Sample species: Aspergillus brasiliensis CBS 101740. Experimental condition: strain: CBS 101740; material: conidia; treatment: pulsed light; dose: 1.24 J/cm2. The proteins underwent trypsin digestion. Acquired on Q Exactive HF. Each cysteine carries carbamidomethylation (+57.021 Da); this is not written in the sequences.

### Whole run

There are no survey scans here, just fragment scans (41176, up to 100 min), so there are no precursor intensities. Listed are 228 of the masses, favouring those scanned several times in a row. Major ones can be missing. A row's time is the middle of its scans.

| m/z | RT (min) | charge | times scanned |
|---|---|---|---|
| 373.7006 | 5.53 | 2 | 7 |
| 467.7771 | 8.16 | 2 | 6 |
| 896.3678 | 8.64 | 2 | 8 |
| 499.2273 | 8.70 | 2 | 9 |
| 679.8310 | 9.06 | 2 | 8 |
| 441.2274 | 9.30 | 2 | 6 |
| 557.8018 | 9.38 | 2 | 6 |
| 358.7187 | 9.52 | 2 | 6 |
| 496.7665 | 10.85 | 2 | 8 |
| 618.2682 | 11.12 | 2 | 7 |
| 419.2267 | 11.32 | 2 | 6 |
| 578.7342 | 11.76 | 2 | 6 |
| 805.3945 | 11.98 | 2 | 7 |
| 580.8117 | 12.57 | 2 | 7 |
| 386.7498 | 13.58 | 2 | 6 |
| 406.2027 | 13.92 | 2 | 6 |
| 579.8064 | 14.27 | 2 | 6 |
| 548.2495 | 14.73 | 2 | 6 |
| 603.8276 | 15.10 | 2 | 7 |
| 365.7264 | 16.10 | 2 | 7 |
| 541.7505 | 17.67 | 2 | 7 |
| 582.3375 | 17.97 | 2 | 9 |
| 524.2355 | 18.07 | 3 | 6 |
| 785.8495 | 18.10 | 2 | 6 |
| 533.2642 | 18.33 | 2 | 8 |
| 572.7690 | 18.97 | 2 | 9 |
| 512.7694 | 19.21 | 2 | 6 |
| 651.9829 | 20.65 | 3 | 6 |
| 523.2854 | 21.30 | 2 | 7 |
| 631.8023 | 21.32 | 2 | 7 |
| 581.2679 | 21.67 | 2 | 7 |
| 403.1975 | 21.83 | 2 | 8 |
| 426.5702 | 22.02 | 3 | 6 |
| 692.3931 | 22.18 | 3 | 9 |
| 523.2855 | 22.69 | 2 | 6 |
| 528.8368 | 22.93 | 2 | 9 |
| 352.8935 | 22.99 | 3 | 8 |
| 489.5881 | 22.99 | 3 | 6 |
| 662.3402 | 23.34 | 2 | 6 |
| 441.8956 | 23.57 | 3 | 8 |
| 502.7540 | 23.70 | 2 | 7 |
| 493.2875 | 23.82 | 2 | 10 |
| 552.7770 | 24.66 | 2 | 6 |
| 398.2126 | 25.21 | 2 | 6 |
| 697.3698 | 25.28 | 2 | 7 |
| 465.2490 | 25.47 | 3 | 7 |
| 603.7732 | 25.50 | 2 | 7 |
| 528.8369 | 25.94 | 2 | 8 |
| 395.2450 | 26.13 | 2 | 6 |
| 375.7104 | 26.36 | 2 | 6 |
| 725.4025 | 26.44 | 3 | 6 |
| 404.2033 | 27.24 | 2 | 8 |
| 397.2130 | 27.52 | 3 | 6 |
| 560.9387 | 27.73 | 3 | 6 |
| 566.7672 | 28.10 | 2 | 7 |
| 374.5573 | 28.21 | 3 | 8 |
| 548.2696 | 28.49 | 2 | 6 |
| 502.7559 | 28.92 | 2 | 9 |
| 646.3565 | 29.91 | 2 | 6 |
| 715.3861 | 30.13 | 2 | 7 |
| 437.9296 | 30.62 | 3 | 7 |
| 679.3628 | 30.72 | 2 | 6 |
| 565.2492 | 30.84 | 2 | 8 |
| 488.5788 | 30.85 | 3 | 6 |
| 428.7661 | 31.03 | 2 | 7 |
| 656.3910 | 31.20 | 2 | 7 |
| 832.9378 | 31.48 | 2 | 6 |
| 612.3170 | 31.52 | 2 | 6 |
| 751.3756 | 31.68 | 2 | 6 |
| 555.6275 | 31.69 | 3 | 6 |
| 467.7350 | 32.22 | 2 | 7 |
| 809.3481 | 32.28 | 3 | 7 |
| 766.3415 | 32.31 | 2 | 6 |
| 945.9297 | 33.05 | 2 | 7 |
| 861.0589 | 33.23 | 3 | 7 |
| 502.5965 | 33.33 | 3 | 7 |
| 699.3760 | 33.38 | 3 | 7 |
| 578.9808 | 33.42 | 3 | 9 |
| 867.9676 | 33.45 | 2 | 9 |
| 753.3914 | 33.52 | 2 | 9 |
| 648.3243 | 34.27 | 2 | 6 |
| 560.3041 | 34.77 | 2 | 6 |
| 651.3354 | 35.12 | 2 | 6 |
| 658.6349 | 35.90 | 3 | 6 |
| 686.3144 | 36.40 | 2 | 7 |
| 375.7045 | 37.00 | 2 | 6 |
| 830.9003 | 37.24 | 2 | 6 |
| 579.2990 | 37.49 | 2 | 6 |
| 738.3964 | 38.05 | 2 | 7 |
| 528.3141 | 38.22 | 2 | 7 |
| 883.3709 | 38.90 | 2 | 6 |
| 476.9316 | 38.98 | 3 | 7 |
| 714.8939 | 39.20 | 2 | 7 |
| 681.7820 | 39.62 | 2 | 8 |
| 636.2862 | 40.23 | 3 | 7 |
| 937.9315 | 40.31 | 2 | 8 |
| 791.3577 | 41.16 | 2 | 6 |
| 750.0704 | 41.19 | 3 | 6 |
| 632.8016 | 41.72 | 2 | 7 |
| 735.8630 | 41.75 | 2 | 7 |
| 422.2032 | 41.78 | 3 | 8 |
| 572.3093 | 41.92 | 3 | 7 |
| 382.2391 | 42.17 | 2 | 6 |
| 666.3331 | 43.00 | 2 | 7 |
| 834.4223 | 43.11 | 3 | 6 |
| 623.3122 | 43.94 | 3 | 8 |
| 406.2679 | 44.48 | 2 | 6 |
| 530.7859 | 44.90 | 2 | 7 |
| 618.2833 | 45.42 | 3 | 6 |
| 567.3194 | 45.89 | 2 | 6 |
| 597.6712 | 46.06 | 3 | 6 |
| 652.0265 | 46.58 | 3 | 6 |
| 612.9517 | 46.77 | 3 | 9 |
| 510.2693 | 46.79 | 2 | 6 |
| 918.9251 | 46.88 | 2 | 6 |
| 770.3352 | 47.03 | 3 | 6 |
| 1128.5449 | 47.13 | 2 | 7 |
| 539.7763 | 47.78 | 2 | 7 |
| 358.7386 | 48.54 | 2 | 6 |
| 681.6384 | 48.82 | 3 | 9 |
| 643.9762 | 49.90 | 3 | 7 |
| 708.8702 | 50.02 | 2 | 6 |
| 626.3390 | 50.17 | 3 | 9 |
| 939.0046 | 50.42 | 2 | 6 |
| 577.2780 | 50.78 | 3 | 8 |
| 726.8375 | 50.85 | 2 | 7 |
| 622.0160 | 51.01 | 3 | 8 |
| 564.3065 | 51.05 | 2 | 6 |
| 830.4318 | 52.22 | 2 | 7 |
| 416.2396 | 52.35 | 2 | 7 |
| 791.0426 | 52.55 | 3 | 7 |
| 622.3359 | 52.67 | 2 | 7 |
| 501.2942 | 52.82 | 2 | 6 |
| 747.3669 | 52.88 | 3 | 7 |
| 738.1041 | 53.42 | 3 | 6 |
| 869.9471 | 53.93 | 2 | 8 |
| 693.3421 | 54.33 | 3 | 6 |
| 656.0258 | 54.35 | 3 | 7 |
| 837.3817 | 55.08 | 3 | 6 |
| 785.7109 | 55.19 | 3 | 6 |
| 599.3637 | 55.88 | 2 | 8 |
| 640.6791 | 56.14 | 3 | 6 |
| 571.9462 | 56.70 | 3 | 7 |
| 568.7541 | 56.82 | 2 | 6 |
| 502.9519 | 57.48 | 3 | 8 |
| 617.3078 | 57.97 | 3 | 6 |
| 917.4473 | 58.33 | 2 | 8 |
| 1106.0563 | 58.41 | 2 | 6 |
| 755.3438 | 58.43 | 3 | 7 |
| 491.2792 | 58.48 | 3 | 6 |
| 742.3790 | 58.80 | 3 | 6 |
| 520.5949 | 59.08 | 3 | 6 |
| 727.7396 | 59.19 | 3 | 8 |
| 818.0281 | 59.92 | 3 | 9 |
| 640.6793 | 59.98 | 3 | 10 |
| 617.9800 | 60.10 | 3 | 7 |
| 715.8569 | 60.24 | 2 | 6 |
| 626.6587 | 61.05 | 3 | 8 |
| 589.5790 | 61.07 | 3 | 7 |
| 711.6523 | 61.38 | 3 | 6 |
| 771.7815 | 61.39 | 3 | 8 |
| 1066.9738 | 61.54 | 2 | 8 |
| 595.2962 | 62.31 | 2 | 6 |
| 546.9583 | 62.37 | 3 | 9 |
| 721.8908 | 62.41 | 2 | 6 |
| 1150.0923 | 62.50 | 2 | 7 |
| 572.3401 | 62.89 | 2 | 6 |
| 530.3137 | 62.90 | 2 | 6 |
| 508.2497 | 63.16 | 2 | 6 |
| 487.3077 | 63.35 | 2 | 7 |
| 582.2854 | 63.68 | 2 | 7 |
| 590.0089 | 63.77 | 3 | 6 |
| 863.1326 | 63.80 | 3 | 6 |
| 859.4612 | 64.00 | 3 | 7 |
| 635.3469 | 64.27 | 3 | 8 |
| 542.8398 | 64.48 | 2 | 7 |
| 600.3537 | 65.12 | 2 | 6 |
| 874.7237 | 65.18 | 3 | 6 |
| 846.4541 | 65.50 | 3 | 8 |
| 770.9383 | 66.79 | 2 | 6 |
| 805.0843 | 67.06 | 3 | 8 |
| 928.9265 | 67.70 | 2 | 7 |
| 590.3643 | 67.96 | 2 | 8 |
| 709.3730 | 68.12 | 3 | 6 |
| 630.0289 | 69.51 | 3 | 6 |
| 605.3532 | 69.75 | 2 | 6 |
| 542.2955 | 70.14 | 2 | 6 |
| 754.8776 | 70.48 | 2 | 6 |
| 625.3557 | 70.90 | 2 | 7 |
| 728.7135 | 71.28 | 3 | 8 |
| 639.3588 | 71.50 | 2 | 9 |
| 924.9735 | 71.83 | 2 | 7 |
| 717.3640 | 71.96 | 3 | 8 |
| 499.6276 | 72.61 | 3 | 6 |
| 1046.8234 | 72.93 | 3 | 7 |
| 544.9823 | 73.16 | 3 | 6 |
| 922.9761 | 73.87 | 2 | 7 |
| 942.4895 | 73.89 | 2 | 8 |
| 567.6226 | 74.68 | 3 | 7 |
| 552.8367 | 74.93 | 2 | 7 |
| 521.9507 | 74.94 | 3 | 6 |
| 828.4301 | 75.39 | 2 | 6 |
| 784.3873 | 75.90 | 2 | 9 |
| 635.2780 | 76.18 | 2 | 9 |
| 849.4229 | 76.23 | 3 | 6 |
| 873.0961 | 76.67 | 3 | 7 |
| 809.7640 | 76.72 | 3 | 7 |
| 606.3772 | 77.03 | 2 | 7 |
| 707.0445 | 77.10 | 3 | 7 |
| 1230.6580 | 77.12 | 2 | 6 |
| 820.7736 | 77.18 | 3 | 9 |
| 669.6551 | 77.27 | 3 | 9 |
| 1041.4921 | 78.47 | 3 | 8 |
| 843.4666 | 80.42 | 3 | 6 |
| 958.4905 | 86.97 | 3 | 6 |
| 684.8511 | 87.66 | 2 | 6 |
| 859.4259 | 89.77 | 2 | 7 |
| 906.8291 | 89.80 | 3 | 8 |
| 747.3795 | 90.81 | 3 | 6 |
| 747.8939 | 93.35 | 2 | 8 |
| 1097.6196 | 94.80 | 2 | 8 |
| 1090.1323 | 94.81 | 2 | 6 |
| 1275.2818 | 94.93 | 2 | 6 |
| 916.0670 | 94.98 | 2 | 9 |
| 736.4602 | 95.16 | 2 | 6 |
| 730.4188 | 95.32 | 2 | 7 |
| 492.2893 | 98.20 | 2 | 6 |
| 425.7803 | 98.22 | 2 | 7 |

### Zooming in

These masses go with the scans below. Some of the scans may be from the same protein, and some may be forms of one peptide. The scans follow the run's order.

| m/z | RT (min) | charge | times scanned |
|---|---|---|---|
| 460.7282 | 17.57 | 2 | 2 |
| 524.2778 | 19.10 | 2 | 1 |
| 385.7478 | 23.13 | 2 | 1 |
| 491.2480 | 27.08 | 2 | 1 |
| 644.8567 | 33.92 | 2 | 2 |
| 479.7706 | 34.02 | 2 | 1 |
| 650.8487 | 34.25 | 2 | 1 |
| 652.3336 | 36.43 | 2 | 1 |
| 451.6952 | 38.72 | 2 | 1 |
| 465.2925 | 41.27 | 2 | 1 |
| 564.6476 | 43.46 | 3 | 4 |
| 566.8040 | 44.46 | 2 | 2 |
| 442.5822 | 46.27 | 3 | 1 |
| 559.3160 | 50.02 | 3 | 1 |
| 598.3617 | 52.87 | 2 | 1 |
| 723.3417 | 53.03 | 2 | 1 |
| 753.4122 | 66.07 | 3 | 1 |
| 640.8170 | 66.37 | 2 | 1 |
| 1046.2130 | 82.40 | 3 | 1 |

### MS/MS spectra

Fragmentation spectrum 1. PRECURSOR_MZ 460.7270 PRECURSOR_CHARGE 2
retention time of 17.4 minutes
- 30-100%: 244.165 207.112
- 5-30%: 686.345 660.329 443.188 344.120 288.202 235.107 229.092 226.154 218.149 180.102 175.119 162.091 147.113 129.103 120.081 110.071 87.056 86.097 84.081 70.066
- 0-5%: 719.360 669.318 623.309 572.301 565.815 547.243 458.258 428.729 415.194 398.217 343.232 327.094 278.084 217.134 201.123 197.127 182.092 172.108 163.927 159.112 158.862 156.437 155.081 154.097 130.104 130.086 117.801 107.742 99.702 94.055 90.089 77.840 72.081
Explained peaks:
207.112 → a2+
244.165 → y2+
120.081 → imm F
344.120 → internal NND
686.345 → y6+
147.113 → y1+
129.103 → y1-H2O+
229.092 → internal NN
235.107 → b2+
70.066 → imm P
87.056 → imm N
226.154 → y2-H2O+
443.188 → internal NNDV
84.081 → imm K-NH3
130.086 → y1-NH3+
343.232 → y3+
572.301 → y5+
72.081 → imm V
669.318 → y6-NH3+
197.127 → internal VP
458.258 → y4+
Assignment: SFNNDVPK - 99%

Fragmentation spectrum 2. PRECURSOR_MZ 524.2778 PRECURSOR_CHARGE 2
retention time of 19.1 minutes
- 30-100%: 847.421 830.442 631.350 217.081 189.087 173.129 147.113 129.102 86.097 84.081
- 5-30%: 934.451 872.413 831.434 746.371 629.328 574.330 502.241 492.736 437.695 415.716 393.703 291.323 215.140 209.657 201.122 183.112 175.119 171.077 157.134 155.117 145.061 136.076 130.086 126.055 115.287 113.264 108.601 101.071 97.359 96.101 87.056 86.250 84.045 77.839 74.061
Explained peaks:
86.097 → imm L/I
631.350 → y6+
847.421 → y8+
173.129 → a2+
934.451 → y9+
201.122 → b2+
175.119 → y1+
746.371 → y7+
101.071 → imm Q
74.061 → imm T
183.112 → b2-H2O+
84.045 → imm Q-NH3
574.330 → y5+
Assignment: LSTDGSQLAR - 99%

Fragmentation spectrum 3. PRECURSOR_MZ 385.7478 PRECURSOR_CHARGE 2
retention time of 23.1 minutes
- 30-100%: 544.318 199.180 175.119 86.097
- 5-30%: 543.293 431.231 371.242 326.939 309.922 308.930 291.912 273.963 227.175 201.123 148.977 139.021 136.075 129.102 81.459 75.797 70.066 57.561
Explained peaks: none made
Assignment: unidentified

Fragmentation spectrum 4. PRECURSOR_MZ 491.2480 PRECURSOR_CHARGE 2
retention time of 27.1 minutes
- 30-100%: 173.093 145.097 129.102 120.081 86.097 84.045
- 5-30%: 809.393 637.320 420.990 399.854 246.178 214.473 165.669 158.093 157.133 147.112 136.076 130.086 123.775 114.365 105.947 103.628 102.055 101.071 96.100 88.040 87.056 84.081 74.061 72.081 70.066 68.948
Explained peaks:
145.097 → a2+
173.093 → b2+
129.102 → y1-H2O+
120.081 → imm F
84.045 → imm E-H2O
74.061 → a1+
147.112 → y1+
84.081 → imm K-NH3
72.081 → imm V
809.393 → y7+
102.055 → imm E
246.178 → y2+
130.086 → y1-NH3+
88.040 → imm D
637.320 → y5+
Assignment: TATAEDFVK - 99%

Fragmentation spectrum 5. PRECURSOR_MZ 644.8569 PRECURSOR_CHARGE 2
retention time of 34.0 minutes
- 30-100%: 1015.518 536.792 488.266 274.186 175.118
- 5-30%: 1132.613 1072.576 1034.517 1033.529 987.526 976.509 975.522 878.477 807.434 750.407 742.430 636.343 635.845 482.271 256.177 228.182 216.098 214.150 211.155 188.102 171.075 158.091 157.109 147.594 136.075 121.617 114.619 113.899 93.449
Explained peaks:
274.186 → y2+
175.118 → y1+
1015.518 → b9+
636.343 → prec-NH3++
1033.529 → y9+
987.526 → a9+
157.109 → y1-H2O+
807.434 → y7+
635.845 → prec-H2O++
256.177 → b2+
742.430 → b6+
228.182 → a2+
158.091 → y1-NH3+
482.271 → b4+
Assignment: RVPEFIGSEVR - 99%
Further peaks fit a co-eluting peptide: NTPPQGEIYIR (2+), giving b2+ 216.098, y6+ 750.407, y7+ 878.477, y8+ 975.522, y9+ 1072.576

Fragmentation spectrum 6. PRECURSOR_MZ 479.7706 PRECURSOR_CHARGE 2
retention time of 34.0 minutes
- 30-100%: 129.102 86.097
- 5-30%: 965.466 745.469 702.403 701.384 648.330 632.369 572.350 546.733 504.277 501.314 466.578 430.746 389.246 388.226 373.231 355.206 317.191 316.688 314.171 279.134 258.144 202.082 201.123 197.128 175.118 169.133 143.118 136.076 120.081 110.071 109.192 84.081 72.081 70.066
Explained peaks:
86.097 → imm L/I
701.384 → y7+
572.350 → y6+
175.118 → y1+
388.226 → y4+
501.314 → y5+
317.191 → y3+
258.144 → b3+
314.171 → internal LEA
Assignment: SGLEAIAAAR - 99%

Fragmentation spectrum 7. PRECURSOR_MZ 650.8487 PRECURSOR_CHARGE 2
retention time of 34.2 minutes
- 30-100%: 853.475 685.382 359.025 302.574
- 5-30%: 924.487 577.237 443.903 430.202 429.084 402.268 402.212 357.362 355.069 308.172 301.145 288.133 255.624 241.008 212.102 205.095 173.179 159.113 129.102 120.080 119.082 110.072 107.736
Explained peaks:
853.475 → y9+
685.382 → y7+
120.080 → imm F
288.133 → b3-H2O+
402.268 → y4+
430.202 → b5-H2O+
129.102 → y1-H2O+
205.095 → b2+
Assignment: FGTAAPAPGEVGVK - 90%

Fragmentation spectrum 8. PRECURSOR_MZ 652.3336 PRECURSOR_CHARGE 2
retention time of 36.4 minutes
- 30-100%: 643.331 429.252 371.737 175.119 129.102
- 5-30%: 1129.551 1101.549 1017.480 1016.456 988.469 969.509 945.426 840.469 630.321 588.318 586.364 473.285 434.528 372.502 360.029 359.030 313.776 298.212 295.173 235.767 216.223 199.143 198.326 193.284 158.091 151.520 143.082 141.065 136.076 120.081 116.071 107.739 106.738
Explained peaks:
175.119 → y1+
371.737 → y6++
643.331 → prec-H2O++
429.252 → y7++
969.509 → y8-NH3+
1129.551 → b10+
1016.456 → b9+
988.469 → a9+
473.285 → y4+
840.469 → y7-NH3+
158.091 → y1-NH3+
1101.549 → a10+
586.364 → y5+
945.426 → b8+
Assignment: [+42.0106]-SSTEDRLNALR - 99%

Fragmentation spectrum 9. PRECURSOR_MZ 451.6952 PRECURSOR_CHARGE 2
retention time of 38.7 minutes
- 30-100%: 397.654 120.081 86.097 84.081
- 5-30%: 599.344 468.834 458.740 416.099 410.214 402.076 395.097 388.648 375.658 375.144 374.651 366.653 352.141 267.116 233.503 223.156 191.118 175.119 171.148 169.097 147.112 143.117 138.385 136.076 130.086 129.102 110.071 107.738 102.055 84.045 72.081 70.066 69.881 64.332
Explained peaks: none made
Assignment: unknown

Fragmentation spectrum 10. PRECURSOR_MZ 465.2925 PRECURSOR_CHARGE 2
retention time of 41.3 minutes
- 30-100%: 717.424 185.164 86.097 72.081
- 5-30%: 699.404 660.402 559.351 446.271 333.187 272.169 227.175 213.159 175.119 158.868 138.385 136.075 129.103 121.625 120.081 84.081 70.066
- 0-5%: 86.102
Explained peaks:
86.097 → imm L/I
185.164 → a2+
717.424 → y7+
72.081 → imm V
213.159 → b2+
446.271 → y4+
175.119 → y1+
333.187 → y3+
660.402 → y6+
559.351 → y5+
227.175 → internal LL
Assignment: VIGTLLGTR - 99%

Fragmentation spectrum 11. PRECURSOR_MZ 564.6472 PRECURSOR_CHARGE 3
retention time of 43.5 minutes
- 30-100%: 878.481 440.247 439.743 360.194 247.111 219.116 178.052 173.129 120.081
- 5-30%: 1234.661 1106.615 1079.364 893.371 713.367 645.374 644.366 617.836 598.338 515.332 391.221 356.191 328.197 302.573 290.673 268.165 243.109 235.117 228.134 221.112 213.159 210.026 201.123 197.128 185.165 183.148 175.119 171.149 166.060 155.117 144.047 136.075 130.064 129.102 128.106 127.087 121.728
Explained peaks:
878.481 → y7+
219.116 → a2+
247.111 → b2+
439.743 → y7++
360.194 → b3+
175.119 → y1+
243.109 → internal GAGG
644.366 → y5+
391.221 → y6++
515.332 → y4+
268.165 → internal GIP
228.134 → internal VGA
Assignment: M[+15.9949]VLVGAGGIPHEQLVR - 90%

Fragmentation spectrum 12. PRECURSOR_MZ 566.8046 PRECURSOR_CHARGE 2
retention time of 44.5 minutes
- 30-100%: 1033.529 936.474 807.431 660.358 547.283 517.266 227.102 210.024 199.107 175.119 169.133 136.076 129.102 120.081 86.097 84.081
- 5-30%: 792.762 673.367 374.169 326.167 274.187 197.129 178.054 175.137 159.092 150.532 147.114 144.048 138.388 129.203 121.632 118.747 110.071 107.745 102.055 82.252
Against scan 5, this peptide measures about 156.10 Da lighter. Shared peaks include that scan's y1+, y2+, y7+ and y9+. Moved by the same mass: scan 5's b4+ to 326.167 (b3+ here).
Explained peaks:
807.431 → y7+
86.097 → imm L/I
120.081 → imm F
547.283 → y5+
227.102 → internal PE
936.474 → y8+
199.107 → internal PE-CO
517.266 → y9++
660.358 → y6+
169.133 → a2+
175.119 → y1+
1033.529 → y9+
374.169 → internal PEF
274.187 → y2+
197.129 → b2+
102.055 → imm E
326.167 → b3+
Assignment: VPEFIGSEVR - 99%

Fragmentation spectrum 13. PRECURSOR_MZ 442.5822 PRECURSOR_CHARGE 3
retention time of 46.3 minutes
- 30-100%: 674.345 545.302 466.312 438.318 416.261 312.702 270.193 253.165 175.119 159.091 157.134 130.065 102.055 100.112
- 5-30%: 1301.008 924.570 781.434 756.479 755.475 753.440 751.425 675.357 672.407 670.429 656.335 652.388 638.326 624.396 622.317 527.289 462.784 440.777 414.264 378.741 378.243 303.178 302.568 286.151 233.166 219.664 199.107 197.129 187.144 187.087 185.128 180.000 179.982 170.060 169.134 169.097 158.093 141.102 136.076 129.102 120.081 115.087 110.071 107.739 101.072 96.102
Explained peaks: none made
Assignment: no peptide assigned

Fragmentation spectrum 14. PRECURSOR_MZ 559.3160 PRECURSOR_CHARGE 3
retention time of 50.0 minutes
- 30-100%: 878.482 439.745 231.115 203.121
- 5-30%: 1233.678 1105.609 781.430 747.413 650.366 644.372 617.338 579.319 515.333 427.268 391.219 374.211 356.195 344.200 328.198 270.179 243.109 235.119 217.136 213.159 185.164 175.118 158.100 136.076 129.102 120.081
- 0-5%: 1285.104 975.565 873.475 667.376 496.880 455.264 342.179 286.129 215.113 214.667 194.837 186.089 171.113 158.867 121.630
Relative to scan 11, the neutral mass is about 15.99 Da lighter. Recurring here: scan 11's y1+, y4+, y5+, y6++, y7+ and y7++. Moved by the same mass: that scan's b2+ to 231.115, b3+ to 344.200.
Explained peaks:
878.482 → y7+
203.121 → a2+
231.115 → b2+
439.745 → y7++
185.164 → internal VL-CO
243.109 → internal GAGG
344.200 → b3+
175.118 → y1+
391.219 → y6++
644.372 → y5+
617.338 → y12++
235.119 → internal PH
1233.678 → y12+
213.159 → internal VL
1105.609 → y10+
781.430 → y6+
270.179 → internal LVG
515.333 → y4+
186.089 → internal GAG
171.113 → internal GI
Assignment: MVLVGAGGIPHEQLVR - 99%

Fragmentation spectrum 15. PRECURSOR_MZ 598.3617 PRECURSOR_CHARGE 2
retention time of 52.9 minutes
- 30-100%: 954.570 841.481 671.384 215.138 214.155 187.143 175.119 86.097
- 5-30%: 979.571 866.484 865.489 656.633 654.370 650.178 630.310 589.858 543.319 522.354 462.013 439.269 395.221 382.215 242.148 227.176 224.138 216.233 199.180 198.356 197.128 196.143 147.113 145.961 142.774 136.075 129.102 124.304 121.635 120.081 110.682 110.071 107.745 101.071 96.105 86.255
Explained peaks:
86.097 → imm L/I
671.384 → y7+
954.570 → y10+
214.155 → a2+
841.481 → y9+
175.119 → y1+
199.180 → internal IL-CO
224.138 → b2-H2O+
242.148 → b2+
543.319 → y5+
101.071 → a1+
439.269 → y4-NH3+
227.176 → internal IL
589.858 → prec-NH3++
395.221 → b4-NH3+
Assignment: QILGIGASPALR - 90%

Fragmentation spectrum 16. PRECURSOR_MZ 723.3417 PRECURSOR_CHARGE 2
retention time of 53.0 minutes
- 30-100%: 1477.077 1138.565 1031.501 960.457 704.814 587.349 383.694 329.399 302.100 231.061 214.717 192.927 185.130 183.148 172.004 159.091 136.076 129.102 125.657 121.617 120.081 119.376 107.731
Explained peaks:
1031.501 → y9+
302.100 → b3+
231.061 → b2+
960.457 → y8+
587.349 → y5+
Assignment: DDAIAEEDAEVLR - 90%

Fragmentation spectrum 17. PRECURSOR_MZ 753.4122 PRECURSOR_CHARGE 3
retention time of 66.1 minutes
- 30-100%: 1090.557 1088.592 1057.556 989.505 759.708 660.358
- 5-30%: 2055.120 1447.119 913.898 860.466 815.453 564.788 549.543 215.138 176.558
Explained peaks:
660.358 → y6+
1057.556 → b9+
989.505 → y9+
1088.592 → y10+
860.466 → y8+
815.453 → b6+
Assignment: LYRPWVGGQIVESIPSSIEK - 90%

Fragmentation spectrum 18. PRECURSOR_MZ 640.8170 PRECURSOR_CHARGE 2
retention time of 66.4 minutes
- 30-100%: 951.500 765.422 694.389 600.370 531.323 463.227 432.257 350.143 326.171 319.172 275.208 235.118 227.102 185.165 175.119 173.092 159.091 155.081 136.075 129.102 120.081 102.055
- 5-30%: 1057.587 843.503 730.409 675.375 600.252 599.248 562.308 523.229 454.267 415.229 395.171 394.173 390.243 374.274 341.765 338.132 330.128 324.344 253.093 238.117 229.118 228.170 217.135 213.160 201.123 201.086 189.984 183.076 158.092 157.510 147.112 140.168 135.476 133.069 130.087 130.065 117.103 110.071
Explained peaks:
694.389 → y6+
765.422 → y7+
951.500 → y8+
102.055 → a1+
159.091 → imm W
531.323 → y5+
173.092 → a2+
175.119 → y1+
136.075 → imm Y
432.257 → y4+
319.172 → y3+
183.076 → b2-H2O+
201.086 → b2+
330.128 → b3+
415.229 → y4-NH3+
158.092 → y1-NH3+
Assignment: EAEWAYVLSGR - 99%

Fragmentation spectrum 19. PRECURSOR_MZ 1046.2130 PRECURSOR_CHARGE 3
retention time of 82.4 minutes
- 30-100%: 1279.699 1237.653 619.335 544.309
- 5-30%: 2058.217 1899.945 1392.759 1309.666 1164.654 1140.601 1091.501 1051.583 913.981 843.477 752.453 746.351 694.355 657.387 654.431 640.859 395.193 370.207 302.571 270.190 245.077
Explained peaks:
1237.653 → y11+
619.335 → y11++
544.309 → y5+
1279.699 → b12+
1899.945 → b18+
694.355 → internal PPAEWL
395.193 → internal PPAE
1051.583 → b10+
1392.759 → b13+
752.453 → b7+
1140.601 → y10+
657.387 → y6+
843.477 → y7+
1164.654 → b11+
270.190 → b2+
Assignment: RLPASVQLDALDISFDSAPPAEWLPSNVK - 90%

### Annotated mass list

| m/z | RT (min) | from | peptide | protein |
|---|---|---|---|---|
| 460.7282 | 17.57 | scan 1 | SFNNDVPK | mitochondrial processing peptidase (A0A1L9URW4) |
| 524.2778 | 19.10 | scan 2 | LSTDGSQLAR | Sulfite reductase [NADPH] subunit beta (A0A1L9U588) |
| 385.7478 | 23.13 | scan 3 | unknown | - |
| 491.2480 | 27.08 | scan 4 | TATAEDFVK | Enoyl reductase (ER) domain-containing protein (A0A1L9V1Z8) |
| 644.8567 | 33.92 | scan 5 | RVPEFIGSEVR | mitochondrial processing peptidase (A0A1L9URW4) |
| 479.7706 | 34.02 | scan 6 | SGLEAIAAAR | Eukaryotic translation initiation factor 3 subunit F (A0A1L9URA3) |
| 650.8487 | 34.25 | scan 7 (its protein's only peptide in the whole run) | FGTAAPAPGEVGVK | SAP domain-containing protein (A0A1L9UXC0) (rests on one peptide) |
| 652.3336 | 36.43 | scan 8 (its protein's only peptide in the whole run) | [+42.0106]-SSTEDRLNALR | Conidiation protein 6 (A0A1L9U5T2) (rests on one peptide) |
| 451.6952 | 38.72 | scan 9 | unknown | - |
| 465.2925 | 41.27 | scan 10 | VIGTLLGTR | Eukaryotic translation initiation factor 3 subunit F (A0A1L9URA3) |
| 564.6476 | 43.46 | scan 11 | M[+15.9949]VLVGAGGIPHEQLVR | mitochondrial processing peptidase (A0A1L9URW4) |
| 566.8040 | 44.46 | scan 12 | VPEFIGSEVR | mitochondrial processing peptidase (A0A1L9URW4) |
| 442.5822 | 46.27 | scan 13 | unknown | - |
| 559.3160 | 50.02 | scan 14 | MVLVGAGGIPHEQLVR | mitochondrial processing peptidase (A0A1L9URW4) |
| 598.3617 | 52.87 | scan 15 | QILGIGASPALR | Enoyl reductase (ER) domain-containing protein (A0A1L9V1Z8) |
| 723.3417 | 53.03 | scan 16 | DDAIAEEDAEVLR | Sulfite reductase [NADPH] subunit beta (A0A1L9U588) |
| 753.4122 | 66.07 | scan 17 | LYRPWVGGQIVESIPSSIEK | Sulfite reductase [NADPH] subunit beta (A0A1L9U588) |
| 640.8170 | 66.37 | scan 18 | EAEWAYVLSGR | Cupin type-1 domain-containing protein (A0A1L9U9W3) |
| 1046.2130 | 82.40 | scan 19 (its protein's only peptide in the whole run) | RLPASVQLDALDISFDSAPPAEWLPSNVK | Methyltransferase domain-containing protein (A0A1L9UVY7) (rests on one peptide) |

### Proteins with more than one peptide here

- Scans 1, 5, 11, 12 and 14: 4 peptides of mitochondrial processing peptidase (ASPBRDRAFT_52481, A0A1L9URW4). These scans cover residues 443-450, 537-552 and 579-589 of its 794 residues.
- Scans 2, 16 and 17: 3 peptides of Sulfite reductase [NADPH] subunit beta (ASPBRDRAFT_78793, A0A1L9U588). These scans cover residues 171-183, 348-367 and 554-563 of its 1527 residues.
- Scans 4 and 15: 2 peptides of Enoyl reductase (ER) domain-containing protein (ASPBRDRAFT_114664, A0A1L9V1Z8). These scans cover residues 215-223 and 286-297 of its 358 residues.
- Scans 6 and 10: 2 peptides of Eukaryotic translation initiation factor 3 subunit F (ASPBRDRAFT_29199, A0A1L9URA3). These scans cover residues 54-62 and 193-202 of its 346 residues.